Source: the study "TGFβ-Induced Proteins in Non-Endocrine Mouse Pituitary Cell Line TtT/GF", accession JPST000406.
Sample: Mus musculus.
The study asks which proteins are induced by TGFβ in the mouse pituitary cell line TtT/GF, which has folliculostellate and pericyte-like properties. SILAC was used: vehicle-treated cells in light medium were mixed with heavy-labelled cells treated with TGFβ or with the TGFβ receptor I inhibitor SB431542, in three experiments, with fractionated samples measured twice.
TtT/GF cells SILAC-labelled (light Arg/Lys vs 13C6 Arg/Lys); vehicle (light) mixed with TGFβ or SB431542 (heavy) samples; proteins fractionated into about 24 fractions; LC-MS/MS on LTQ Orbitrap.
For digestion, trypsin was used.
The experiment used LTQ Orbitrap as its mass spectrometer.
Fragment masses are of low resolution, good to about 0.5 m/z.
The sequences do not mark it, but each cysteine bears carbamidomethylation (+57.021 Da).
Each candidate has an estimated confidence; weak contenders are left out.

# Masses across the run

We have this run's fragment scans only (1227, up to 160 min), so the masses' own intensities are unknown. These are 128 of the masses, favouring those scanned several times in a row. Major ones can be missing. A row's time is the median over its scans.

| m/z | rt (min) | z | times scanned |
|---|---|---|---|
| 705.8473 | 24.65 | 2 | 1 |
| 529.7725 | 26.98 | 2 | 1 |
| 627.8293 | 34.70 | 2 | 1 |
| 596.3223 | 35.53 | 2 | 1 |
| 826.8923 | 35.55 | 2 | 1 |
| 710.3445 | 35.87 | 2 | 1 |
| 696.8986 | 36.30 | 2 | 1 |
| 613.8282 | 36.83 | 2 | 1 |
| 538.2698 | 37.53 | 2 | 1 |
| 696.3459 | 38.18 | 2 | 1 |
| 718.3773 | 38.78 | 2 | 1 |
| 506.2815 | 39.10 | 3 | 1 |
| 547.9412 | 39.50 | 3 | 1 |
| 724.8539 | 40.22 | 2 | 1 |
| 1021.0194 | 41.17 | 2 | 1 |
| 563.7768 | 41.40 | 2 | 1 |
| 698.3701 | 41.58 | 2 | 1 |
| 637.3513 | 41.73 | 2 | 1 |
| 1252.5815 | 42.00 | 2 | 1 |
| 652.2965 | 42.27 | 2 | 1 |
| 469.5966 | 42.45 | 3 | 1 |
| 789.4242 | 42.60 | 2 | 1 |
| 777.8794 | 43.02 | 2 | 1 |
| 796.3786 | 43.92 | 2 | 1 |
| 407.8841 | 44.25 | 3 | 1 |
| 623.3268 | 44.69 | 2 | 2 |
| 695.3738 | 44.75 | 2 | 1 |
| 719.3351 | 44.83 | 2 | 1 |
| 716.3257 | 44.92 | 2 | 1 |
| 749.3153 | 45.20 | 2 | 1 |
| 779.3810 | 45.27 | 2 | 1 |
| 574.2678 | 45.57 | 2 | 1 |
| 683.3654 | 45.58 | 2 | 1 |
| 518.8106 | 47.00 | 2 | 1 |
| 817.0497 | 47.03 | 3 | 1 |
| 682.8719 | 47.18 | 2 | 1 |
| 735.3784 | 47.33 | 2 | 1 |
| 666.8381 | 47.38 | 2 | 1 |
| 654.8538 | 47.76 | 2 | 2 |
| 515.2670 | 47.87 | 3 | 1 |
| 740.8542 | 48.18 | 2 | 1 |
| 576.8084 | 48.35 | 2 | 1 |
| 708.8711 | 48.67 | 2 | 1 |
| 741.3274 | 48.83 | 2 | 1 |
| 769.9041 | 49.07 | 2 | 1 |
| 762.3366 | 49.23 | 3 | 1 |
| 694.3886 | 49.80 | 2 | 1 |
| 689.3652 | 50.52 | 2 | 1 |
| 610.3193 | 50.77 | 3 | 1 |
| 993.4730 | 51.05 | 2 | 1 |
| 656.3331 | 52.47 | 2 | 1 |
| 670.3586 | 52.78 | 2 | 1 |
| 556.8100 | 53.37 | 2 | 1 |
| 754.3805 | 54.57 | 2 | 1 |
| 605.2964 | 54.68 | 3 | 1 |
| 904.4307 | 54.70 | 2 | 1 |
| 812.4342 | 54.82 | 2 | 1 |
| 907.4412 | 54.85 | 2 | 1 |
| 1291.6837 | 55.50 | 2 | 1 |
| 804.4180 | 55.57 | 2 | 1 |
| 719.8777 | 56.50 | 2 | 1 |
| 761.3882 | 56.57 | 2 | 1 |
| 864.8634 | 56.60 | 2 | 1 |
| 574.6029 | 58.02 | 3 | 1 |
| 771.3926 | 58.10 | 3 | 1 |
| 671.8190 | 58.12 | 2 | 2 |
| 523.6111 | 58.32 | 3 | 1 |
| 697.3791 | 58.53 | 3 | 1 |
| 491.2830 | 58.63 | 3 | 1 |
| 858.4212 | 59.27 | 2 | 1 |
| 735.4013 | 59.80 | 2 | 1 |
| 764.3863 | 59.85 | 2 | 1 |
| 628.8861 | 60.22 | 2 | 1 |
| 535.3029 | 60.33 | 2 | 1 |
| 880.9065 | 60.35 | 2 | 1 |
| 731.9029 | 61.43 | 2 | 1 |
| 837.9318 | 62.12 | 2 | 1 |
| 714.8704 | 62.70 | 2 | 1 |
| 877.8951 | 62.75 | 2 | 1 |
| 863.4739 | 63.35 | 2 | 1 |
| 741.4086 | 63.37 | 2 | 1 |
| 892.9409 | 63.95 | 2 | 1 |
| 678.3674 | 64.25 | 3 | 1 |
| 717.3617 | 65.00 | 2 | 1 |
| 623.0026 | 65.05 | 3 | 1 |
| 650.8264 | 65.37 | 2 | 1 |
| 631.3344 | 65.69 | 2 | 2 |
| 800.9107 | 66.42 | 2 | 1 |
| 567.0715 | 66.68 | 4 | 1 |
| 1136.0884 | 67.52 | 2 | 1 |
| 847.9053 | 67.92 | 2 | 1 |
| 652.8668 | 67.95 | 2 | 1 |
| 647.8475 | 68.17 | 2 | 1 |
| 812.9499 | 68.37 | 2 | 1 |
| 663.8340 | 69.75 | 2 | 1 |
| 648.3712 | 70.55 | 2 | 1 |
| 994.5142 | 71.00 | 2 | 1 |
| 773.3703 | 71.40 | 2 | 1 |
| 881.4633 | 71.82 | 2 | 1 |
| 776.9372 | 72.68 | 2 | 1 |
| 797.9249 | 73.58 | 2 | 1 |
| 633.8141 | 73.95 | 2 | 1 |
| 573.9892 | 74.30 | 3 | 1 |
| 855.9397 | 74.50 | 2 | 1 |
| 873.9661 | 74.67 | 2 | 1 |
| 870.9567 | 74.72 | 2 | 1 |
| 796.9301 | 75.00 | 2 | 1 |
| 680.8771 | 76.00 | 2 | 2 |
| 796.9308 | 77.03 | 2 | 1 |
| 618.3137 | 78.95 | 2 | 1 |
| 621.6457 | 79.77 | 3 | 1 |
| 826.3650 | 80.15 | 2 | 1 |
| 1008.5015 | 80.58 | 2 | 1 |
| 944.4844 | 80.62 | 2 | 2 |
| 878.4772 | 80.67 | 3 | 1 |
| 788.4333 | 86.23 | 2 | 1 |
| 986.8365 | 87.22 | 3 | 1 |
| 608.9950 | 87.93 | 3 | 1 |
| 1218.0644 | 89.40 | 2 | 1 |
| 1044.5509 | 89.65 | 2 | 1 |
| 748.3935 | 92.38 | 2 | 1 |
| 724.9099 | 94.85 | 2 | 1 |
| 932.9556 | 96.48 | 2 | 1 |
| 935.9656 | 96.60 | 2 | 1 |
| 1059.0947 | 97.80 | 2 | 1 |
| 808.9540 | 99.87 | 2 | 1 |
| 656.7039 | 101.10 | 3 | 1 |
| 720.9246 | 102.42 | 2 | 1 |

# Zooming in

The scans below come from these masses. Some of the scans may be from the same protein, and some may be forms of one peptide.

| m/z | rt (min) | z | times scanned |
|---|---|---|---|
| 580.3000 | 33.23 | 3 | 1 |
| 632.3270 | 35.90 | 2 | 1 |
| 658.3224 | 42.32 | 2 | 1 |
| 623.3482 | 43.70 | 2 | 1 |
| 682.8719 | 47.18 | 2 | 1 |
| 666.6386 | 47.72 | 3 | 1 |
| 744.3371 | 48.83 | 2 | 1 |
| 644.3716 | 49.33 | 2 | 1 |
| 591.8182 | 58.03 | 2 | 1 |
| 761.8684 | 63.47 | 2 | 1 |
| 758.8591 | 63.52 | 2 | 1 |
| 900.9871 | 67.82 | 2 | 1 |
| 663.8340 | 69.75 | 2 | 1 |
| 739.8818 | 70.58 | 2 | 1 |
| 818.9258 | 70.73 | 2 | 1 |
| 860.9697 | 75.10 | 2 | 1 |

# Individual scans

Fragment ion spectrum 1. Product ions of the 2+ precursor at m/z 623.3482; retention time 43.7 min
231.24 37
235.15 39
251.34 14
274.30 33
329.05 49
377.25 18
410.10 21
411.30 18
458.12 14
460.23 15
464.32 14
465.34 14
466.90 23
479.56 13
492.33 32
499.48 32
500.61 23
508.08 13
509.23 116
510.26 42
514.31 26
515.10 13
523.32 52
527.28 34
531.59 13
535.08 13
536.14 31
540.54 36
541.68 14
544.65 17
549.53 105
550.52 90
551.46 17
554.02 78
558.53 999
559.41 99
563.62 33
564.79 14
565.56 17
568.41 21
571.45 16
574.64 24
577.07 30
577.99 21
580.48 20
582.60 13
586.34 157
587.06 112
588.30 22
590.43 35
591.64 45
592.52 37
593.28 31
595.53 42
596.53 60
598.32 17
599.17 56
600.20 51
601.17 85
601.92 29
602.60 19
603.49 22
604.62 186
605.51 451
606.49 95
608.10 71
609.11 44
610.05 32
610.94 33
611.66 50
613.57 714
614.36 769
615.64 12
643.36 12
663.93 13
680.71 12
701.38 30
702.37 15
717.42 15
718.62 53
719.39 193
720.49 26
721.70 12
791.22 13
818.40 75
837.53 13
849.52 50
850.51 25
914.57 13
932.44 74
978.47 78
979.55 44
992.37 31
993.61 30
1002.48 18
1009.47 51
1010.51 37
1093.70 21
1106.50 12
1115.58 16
Assignments:
y4	492.33
y6	719.39
y7	818.40
y8	932.44
y10++	558.53
b5	527.28
b9	992.37
b10	1093.70
y6-H2O	701.38
b5-H2O	509.23
prec-H2O++	614.36
y6 isotope	720.49
Proposed sequence: EALNVINTHTK[Label:13C(6)] (0.99)
Source protein: Signal recognition particle subunit SRP72 (Srp72, F8VQC1)

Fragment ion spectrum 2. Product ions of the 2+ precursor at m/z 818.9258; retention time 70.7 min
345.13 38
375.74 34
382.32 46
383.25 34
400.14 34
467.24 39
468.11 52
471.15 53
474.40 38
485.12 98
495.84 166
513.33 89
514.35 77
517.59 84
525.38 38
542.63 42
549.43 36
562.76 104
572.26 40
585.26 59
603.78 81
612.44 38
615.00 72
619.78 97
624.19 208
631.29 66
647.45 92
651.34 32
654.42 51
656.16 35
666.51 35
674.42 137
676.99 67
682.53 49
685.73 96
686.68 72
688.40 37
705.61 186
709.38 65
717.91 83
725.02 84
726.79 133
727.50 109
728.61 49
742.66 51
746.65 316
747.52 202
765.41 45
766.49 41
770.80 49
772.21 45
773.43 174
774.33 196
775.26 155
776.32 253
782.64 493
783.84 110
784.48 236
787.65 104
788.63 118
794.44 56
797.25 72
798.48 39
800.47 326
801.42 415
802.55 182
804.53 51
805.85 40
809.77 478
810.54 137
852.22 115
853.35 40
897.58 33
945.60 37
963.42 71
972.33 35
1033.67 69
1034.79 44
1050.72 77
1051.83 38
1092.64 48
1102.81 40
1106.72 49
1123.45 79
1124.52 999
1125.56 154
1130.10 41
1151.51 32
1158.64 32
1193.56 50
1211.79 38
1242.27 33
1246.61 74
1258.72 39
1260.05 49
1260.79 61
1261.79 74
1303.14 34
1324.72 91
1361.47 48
Assignments:
y5	674.42
y9	1124.52
y9++	562.76
y12++	726.79
b4	400.14
b5	513.33
b9	963.42
b11	1211.79
b12	1324.72
b4-H2O	382.32
b9-H2O	945.60
b10-H2O	1092.64
b11-H2O	1193.56
prec-H2O++	809.77
y9 isotope	1125.56
Proposed sequence: ALTNLPHTDFTLCK[Label:13C(6)] (0.99)
Source protein: Eukaryotic translation initiation factor 3 subunit K (Eif3k, Q9DBZ5)

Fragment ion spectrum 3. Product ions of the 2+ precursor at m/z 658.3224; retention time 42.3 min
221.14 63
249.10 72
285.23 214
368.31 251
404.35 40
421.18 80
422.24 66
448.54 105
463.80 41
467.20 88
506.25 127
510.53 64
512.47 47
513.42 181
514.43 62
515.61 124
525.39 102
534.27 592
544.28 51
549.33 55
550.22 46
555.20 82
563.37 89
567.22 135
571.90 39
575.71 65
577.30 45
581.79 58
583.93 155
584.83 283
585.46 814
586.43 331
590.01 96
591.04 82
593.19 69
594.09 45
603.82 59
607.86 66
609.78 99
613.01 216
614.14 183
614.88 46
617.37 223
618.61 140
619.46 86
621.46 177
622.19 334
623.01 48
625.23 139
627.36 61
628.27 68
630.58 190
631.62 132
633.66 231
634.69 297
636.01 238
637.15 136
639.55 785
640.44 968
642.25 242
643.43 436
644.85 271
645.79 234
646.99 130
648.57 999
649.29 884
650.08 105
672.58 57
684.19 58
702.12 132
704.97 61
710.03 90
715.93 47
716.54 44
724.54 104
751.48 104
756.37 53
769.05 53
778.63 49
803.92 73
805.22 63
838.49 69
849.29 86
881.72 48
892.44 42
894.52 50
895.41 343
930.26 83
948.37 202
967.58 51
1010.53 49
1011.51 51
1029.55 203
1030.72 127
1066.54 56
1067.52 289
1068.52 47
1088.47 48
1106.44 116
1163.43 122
Assignments:
y4	368.31
y5	467.20
y7	751.48
y8	838.49
y9	895.41
y10	1010.53
y11	1067.52
y11++	534.27
y12++	584.83
b2	249.10
b4	421.18
b7	702.12
b8	849.29
b9	948.37
b11	1106.44
b12	1163.43
b7-H2O	684.19
b9-H2O	930.26
b11-H2O	1088.47
a2	221.14
prec-H2O++	649.29
y11 isotope	1068.52
Proposed sequence: FTGDGSHFVSAGK[Label:13C(6)] (0.99)
Source protein: WD repeat-containing protein 18 (Wdr18, Q4VBE8)

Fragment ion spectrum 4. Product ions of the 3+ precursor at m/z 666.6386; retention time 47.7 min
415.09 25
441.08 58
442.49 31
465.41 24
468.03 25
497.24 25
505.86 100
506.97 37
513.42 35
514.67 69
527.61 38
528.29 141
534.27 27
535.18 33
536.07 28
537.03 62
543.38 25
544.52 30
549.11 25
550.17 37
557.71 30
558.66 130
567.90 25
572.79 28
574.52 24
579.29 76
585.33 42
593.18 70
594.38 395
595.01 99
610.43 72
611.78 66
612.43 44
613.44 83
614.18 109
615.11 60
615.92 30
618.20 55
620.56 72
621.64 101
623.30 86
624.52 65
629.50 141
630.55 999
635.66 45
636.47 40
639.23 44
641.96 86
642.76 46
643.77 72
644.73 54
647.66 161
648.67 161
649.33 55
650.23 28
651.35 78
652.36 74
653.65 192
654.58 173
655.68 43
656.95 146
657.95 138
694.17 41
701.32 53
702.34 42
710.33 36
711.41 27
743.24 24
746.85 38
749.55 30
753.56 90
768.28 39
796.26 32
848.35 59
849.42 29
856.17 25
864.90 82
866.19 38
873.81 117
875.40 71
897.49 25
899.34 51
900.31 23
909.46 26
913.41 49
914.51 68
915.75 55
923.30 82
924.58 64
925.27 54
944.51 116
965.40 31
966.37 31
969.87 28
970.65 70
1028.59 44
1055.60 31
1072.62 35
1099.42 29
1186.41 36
Assignments:
y5	579.29
y7	753.56
y8	913.41
y10	1099.42
b7	768.28
b8	899.34
b11++	623.30
b16++	873.81
b17++	923.30
b9-H2O++	505.86
b11-H2O++	614.18
b16-H2O++	864.90
b8 isotope	900.31
Proposed sequence: AMHQAQTMEGCSSPMVVK[Label:13C(6)] (0.99)
Source protein: CUGBP Elav-like family member 1 (Celf1, P28659)

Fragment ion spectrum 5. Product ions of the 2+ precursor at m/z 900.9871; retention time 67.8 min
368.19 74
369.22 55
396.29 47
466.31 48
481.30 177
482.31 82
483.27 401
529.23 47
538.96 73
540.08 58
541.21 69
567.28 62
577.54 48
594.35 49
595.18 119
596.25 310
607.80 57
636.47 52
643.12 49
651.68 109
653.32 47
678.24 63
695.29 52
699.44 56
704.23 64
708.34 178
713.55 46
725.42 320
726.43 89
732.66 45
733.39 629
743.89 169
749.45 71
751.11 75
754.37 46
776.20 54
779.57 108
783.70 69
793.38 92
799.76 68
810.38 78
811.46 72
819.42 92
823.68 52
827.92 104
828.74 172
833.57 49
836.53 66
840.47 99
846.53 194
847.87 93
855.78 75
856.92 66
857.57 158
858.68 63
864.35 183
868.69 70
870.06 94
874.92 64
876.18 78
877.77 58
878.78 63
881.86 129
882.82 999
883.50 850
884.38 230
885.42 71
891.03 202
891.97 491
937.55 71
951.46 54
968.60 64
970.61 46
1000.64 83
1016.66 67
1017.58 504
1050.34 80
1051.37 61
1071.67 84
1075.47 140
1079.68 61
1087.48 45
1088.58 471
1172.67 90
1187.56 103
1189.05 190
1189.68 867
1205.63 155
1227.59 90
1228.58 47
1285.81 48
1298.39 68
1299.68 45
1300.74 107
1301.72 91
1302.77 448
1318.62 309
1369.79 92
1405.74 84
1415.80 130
Assignments:
y3	396.29
y4	483.27
y5	596.25
y6	733.39
y7	846.53
y9	1017.58
y10	1088.58
y11	1189.68
y12	1302.77
y13	1415.80
y13++	708.34
y14++	743.89
y15++	779.57
y16++	836.53
b12	1205.63
b13	1318.62
b14	1405.74
y4-NH3	466.31
y11-NH3	1172.67
b4-H2O	368.19
b5-H2O	481.30
b6-H2O	594.35
b7-H2O	695.29
b10-H2O	937.55
b12-H2O	1187.56
b13-H2O	1300.74
prec-H2O++	891.97
Proposed sequence: ENAALLTANGLHLSQSR[Label:13C(6)] (0.99)
Source protein: Synaptopodin (Synpo, Q8CC35)

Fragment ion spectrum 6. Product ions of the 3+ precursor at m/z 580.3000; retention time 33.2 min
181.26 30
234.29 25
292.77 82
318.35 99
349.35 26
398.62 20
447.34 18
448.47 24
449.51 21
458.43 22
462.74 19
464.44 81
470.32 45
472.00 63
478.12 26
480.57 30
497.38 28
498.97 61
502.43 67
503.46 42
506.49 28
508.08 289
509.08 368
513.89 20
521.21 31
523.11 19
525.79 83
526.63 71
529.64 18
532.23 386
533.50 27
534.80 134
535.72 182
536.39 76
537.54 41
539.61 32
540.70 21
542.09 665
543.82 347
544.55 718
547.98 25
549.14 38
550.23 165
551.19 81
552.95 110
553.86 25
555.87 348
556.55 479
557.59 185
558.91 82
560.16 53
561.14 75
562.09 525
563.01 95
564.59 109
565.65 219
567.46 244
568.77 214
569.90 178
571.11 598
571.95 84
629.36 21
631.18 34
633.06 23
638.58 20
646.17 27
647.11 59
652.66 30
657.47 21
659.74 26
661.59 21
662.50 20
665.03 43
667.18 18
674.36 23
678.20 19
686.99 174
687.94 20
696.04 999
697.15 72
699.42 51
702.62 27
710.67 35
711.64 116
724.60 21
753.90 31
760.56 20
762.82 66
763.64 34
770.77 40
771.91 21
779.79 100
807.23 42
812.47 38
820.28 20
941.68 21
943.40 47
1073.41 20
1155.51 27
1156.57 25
Assignments:
y1	181.26
y2	318.35
y5	699.42
y7	943.40
y11++	696.04
y12+++	509.08
y13+++	542.09
b10	1155.51
b12++	711.64
b13++	779.79
y11-H2O++	686.99
b8++ or y11+++	464.44
Proposed sequence: DVK[Label:13C(6)]PHNVMIDHEHR[Label:13C(6)] (0.99)
Source protein: Casein kinase II subunit alpha (Csnk2a1, Q60737)

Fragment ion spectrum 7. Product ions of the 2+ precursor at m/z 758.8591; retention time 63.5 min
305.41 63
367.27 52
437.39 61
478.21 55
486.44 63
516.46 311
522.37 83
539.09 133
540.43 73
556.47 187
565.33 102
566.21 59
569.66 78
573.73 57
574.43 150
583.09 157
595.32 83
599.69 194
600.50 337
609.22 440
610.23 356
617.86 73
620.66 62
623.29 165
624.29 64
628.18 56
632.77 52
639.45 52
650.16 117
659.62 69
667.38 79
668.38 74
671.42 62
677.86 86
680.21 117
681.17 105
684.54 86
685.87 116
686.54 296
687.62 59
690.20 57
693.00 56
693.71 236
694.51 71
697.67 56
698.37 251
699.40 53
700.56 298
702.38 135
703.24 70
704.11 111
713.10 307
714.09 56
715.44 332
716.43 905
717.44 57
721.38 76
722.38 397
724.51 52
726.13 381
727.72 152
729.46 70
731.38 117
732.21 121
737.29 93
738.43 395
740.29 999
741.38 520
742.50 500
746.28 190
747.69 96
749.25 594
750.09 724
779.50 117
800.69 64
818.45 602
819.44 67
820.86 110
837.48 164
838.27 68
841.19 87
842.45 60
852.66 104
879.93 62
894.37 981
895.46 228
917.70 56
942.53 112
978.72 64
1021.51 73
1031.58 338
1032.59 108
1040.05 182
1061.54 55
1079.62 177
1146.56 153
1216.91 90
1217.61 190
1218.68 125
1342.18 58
Assignments:
y4	539.09
y6	738.43
y7	837.48
y8	894.37
y9	1031.58
y9++	516.46
y10	1146.56
y11	1217.61
y11++	609.22
y12++	702.38
b4	486.44
b5	623.29
b6	680.21
b7	779.50
y6-NH3	721.38
a5	595.32
prec-H2O++	750.09
b5 isotope	624.29
y8 isotope	895.46
y9 isotope	1032.59
y11 isotope	1218.68
Proposed sequence: LWADHGVQACFGR (0.99)
Source protein: Guanine nucleotide-binding protein G(i) subunit alpha-2 (Gnai2, P08752)

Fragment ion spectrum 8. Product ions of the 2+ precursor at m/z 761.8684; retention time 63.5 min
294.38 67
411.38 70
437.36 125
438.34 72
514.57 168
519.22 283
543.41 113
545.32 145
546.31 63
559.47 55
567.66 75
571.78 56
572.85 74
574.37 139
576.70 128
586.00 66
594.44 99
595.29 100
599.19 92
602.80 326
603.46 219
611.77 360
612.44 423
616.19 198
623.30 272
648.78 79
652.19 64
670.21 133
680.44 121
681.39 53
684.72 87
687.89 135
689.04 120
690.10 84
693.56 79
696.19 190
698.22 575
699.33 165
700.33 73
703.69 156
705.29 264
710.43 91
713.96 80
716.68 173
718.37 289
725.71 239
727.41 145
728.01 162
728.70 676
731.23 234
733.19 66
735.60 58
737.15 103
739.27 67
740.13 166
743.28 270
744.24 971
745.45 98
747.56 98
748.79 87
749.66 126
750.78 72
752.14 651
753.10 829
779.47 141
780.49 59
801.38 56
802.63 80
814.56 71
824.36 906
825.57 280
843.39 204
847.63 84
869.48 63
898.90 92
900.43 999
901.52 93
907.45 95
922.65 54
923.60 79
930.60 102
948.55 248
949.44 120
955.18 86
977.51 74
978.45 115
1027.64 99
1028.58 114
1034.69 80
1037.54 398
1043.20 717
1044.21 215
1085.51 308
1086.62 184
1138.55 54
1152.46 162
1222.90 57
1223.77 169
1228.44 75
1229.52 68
Compared with scan 7, this peptide measures about 6.02 Da heavier. Shared peaks include that scan's b5, b6 and b7. Shifted by that mass: that scan's y4 to 545.32, y6 to 744.24, y7 to 843.39, y8 to 900.43, y9 to 1037.54.
Assignments:
y4	545.32
y5	616.19
y6	744.24
y7	843.39
y8	900.43
y9	1037.54
y9++	519.22
y10	1152.46
y11++	612.44
y12++	705.29
b5	623.30
b6	680.44
b7	779.47
b8	907.45
b9	978.45
b10	1138.55
a5	595.29
prec-H2O++	753.10
y4 isotope	546.31
b6 isotope	681.39
b7 isotope	780.49
y8 isotope	901.52
Proposed sequence: LWADHGVQACFGR[Label:13C(6)] (0.99)
Source protein: Guanine nucleotide-binding protein G(i) subunit alpha-2 (Gnai2, P08752)

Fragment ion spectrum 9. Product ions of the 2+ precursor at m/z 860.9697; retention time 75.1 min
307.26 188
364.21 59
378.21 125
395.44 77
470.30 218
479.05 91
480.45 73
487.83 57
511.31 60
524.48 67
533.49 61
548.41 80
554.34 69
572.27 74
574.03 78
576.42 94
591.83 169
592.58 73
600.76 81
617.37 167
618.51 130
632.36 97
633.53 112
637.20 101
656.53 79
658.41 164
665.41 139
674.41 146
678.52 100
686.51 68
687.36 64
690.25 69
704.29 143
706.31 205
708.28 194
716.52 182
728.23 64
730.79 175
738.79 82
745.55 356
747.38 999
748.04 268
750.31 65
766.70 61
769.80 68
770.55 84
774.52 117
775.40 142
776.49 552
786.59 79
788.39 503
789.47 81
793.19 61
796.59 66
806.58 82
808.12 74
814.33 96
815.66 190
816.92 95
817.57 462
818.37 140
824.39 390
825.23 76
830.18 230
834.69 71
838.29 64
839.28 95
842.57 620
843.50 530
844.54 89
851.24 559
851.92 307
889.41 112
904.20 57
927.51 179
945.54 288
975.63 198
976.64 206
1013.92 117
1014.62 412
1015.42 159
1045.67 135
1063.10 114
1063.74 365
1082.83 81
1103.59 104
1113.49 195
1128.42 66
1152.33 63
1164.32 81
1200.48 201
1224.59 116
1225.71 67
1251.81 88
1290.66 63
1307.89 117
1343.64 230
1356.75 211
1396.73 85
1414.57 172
Assignments:
y3	307.26
y4	378.21
y8	776.49
y9	889.41
y10	976.64
y11	1063.74
y13++	674.41
b5	658.41
b6	745.55
b8	945.54
b12	1343.64
y11-H2O	1045.67
b7-H2O	814.33
b8-H2O	927.51
b13-H2O	1396.73
prec-H2O++	851.92
Proposed sequence: LFIFHSSLPTAEAPGK[Label:13C(6)] (0.99)
Source protein: SEC24 homolog D, COPII coat complex component (Sec24d, Q6NXL1)

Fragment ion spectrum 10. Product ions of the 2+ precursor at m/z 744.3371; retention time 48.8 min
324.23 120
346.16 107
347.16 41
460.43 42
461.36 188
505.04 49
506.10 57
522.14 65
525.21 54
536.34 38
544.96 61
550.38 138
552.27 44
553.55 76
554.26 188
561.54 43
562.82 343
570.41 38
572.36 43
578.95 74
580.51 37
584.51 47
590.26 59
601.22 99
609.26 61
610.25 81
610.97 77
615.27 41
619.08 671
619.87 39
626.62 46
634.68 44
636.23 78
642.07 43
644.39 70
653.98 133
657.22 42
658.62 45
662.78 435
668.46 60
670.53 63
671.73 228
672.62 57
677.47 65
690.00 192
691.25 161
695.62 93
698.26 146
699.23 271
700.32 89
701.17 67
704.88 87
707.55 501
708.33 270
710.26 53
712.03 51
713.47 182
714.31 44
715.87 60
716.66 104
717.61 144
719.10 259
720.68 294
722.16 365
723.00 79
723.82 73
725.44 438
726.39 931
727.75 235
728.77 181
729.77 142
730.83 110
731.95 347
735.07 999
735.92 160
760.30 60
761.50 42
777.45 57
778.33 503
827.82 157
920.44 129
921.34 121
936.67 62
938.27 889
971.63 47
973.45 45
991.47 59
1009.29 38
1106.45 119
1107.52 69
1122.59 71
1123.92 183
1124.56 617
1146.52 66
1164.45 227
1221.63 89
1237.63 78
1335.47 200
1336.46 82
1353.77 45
Assignments:
y3	324.23
y4	461.36
y5	590.26
y6	691.25
y7	778.33
y8	938.27
y9	1124.56
y9++	562.82
y10	1237.63
y10++	619.08
y11++	662.78
b4	550.38
b5	710.26
b9	1164.45
b10	1221.63
b11	1335.47
y7-H2O	760.30
y8-H2O	920.44
y9-H2O	1106.45
b8-H2O	1009.29
b9-H2O	1146.52
a4	522.14
b3-H2O or y6++	346.16
prec-H2O++	735.07
b11 isotope	1336.46
Proposed sequence: YSIWCSTEHGNK[Label:13C(6)] (0.99)
Source protein: YTH domain-containing family protein 1 (Ythdf1, P59326) (or a close relative)

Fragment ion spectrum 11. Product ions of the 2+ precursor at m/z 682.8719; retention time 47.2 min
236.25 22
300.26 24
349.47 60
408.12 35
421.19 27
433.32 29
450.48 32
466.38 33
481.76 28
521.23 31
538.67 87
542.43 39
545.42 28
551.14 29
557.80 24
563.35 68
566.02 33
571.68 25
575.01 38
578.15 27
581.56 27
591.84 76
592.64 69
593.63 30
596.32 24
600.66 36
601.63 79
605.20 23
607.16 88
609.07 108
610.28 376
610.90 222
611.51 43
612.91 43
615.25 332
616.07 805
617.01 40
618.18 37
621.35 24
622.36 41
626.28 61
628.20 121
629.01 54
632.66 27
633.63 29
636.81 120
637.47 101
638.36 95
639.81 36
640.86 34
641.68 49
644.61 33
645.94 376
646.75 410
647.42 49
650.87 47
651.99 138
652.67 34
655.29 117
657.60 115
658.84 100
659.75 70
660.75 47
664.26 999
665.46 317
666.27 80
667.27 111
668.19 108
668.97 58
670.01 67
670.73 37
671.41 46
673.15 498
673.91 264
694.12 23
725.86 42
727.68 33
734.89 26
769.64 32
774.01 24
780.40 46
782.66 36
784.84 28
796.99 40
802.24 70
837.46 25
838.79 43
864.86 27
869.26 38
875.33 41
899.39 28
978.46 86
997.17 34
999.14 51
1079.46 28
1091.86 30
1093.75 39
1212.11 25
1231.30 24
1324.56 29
Assignments:
y4	450.48
y5	563.35
y8	978.46
y10++	616.07
b6	802.24
y5-H2O	545.42
b10++ or y10-H2O++	607.16
Proposed sequence: K[Label:13C(6)]HDNWDLTPVK[Label:13C(6)] (0.98)
Source protein: Serum paraoxonase/lactonase 3 (Pon3, Q62087)

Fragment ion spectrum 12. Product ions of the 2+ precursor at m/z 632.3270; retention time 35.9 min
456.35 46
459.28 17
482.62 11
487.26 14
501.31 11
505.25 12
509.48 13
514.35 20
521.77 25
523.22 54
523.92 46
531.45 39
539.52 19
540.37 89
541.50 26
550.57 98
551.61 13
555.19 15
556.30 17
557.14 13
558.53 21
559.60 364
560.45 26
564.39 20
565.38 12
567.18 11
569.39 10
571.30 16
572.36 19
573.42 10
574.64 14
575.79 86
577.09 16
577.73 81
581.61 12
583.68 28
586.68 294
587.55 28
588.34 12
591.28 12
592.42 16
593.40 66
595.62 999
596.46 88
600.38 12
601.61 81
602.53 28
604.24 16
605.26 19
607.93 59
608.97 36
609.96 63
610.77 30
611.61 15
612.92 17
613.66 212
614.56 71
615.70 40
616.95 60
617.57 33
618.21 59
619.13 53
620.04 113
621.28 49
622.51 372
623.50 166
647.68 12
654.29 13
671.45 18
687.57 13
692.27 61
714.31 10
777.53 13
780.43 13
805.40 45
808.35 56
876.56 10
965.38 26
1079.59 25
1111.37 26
Assignments:
y4	456.35
y5	593.40
y6	692.27
y7	805.40
y8	965.38
y9	1079.59
y9++	540.37
y10++	575.79
b7	808.35
b10	1111.37
Proposed sequence: IANCIVHSTDK[Label:13C(6)] (0.90)
Source protein: Serine/threonine-protein phosphatase 6 regulatory subunit 3 (Ppp6r3, Q922D4)

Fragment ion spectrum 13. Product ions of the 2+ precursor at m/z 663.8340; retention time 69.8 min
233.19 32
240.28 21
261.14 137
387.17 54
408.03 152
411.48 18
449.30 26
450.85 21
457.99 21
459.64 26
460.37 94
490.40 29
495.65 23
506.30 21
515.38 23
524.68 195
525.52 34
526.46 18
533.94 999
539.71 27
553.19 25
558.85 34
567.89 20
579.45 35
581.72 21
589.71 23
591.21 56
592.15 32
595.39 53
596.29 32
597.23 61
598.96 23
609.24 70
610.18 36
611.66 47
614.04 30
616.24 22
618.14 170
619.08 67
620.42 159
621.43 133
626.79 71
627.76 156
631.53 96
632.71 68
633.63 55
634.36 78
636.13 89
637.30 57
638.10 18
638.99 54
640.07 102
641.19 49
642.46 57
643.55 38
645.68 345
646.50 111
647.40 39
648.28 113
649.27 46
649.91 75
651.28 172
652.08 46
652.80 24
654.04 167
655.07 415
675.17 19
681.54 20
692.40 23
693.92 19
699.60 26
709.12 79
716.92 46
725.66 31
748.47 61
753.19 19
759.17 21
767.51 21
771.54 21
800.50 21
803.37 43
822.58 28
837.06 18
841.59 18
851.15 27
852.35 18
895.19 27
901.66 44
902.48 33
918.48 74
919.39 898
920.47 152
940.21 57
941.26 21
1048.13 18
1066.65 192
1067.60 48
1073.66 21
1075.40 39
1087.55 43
Assignments:
y3	387.17
y8	919.39
y8++	460.37
y9	1066.65
y9++	533.94
b2	261.14
b3	408.03
b5	618.14
b7	803.37
b8	940.21
b9	1087.55
y9-H2O++	524.68
prec-H2O++	655.07
b5 isotope	619.08
y8 isotope	920.47
b8 isotope	941.26
y9 isotope	1067.60
Proposed sequence: MEFPLNAHFSK[Label:13C(6)] (0.99)
Source protein: Collagen alpha-3(VI) chain (Col6a3, E9PWQ3)

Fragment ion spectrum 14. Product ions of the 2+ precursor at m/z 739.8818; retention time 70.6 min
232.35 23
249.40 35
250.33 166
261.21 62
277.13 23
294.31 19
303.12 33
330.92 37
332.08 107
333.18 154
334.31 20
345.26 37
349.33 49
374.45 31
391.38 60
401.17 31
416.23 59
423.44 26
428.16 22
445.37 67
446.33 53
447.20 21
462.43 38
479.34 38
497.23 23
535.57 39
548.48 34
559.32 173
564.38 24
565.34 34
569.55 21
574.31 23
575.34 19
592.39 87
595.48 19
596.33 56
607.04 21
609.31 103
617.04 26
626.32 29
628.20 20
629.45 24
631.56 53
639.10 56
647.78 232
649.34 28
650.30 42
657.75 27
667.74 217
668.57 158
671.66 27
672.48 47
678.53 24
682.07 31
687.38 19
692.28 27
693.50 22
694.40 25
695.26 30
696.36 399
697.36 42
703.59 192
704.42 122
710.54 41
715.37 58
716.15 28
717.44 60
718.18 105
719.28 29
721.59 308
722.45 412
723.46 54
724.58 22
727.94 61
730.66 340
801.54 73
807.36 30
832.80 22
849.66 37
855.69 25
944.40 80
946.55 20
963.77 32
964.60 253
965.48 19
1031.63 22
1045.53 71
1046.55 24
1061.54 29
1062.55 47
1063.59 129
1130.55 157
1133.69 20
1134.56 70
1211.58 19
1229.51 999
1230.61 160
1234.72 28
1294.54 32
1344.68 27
Assignments:
y2	250.33
y3	349.33
y5	672.48
y6	801.54
y7	964.60
y8	1063.59
y9	1134.56
y10++	647.78
b3	345.26
b4	416.23
b6	678.53
b7	807.36
b8	944.40
b9	1130.55
b10	1229.51
y7-H2O	946.55
y8-H2O	1045.53
b5-H2O	497.23
b10-H2O	1211.58
prec-H2O++	730.66
y7 isotope	965.48
b10 isotope	1230.61
Proposed sequence: ALCAVYEHWVPK[Label:13C(6)] (0.99)
Source protein: UDP-glucose 6-dehydrogenase (Ugdh, O70475)

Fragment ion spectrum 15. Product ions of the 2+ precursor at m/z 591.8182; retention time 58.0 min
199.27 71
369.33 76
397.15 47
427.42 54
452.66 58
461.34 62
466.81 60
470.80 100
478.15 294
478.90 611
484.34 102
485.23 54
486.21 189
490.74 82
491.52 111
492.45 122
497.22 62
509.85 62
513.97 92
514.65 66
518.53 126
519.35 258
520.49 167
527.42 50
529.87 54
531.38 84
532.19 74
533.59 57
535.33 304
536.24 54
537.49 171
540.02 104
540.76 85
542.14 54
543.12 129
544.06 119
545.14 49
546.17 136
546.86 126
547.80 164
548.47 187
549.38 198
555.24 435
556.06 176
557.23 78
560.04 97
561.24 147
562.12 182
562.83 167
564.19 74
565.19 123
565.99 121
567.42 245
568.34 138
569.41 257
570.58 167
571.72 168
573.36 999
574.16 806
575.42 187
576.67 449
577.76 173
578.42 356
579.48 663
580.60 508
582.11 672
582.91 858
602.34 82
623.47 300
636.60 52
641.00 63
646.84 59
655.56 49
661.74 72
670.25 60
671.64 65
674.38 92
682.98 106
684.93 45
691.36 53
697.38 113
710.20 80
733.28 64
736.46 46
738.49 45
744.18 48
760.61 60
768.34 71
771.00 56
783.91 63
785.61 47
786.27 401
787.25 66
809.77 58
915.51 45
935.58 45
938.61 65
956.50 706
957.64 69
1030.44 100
Assignments:
y4	486.21
y5	623.47
y6	786.27
y8	956.50
y8++	478.90
y9++	535.33
b4	397.15
b6	697.38
b8	915.51
b9	1030.44
y6-H2O	768.34
a2	199.27
a4	369.33
prec-H2O++	582.91
y6 isotope	787.25
y8 isotope	957.64
Proposed sequence: LLGLYHSMDK[Label:13C(6)] (0.99)
Source protein: N-alpha-acetyltransferase 25, NatB auxiliary subunit (Naa25, Q8BWZ3)

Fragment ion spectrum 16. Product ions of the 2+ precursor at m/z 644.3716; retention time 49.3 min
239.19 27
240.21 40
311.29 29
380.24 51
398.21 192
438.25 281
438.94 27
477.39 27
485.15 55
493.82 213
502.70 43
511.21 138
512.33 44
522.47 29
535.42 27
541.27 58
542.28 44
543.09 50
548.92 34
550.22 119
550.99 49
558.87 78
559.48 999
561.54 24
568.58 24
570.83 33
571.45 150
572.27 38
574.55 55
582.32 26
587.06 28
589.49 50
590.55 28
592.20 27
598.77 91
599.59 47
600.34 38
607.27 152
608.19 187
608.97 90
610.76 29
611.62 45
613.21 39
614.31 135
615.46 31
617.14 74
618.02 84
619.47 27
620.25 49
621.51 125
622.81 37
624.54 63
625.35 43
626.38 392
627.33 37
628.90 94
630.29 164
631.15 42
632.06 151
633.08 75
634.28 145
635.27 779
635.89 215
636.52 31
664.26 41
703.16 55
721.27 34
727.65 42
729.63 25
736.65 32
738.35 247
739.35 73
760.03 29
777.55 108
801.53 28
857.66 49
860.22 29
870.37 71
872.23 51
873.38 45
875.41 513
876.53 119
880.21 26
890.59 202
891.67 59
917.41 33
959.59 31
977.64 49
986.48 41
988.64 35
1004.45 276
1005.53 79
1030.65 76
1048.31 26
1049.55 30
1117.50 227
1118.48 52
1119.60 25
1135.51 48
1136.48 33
Assignments:
y2	240.21
y4	398.21
y5	511.21
y7	738.35
y8	875.41
y8++	438.25
y9	1004.45
y10	1117.50
y10++	559.48
b5	550.22
b6	664.26
b11	1135.51
y6-NH3	607.27
y9-H2O	986.48
y9-H2O++	493.82
prec-H2O++	635.27
y5 isotope	512.33
y7 isotope	739.35
y8 isotope	876.53
y9 isotope	1005.53
b11 isotope	1136.48
Proposed sequence: AVIEHNLLSASK[Label:13C(6)] (0.99)
Source protein: COP9 signalosome complex subunit 4 (Cops4, O88544)

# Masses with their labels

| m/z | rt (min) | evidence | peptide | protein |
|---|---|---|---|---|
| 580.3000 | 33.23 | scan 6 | DVK[Label:13C(6)]PHNVMIDHEHR[Label:13C(6)] | Csnk2a1 |
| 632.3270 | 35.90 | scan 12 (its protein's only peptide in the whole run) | IANCIVHSTDK[Label:13C(6)] | Ppp6r3 (rests on one peptide) |
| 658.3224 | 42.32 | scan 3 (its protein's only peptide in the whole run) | FTGDGSHFVSAGK[Label:13C(6)] | Wdr18 (rests on one peptide) |
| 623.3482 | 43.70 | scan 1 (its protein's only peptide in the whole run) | EALNVINTHTK[Label:13C(6)] | Srp72 (rests on one peptide) |
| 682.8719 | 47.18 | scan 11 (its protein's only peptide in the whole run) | K[Label:13C(6)]HDNWDLTPVK[Label:13C(6)] | Pon3 (rests on one peptide) |
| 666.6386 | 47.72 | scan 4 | AMHQAQTMEGCSSPMVVK[Label:13C(6)] | Celf1 |
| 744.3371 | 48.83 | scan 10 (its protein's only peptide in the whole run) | YSIWCSTEHGNK[Label:13C(6)] | Ythdf1 (or a close relative) (rests on one peptide) |
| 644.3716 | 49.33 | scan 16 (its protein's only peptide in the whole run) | AVIEHNLLSASK[Label:13C(6)] | Cops4 (rests on one peptide) |
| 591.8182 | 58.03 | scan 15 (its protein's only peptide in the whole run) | LLGLYHSMDK[Label:13C(6)] | Naa25 (rests on one peptide) |
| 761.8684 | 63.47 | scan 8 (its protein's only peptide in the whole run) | LWADHGVQACFGR[Label:13C(6)] | Gnai2 (rests on one peptide) |
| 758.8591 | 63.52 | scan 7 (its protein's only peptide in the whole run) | LWADHGVQACFGR | Gnai2 (rests on one peptide) |
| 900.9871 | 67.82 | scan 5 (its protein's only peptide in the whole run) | ENAALLTANGLHLSQSR[Label:13C(6)] | Synpo (rests on one peptide) |
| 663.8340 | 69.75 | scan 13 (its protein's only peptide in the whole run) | MEFPLNAHFSK[Label:13C(6)] | Col6a3 (rests on one peptide) |
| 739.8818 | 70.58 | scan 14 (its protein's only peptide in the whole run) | ALCAVYEHWVPK[Label:13C(6)] | Ugdh (rests on one peptide) |
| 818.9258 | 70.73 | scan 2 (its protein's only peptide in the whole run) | ALTNLPHTDFTLCK[Label:13C(6)] | Eif3k (rests on one peptide) |
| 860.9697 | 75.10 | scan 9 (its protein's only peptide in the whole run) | LFIFHSSLPTAEAPGK[Label:13C(6)] | Sec24d (rests on one peptide) |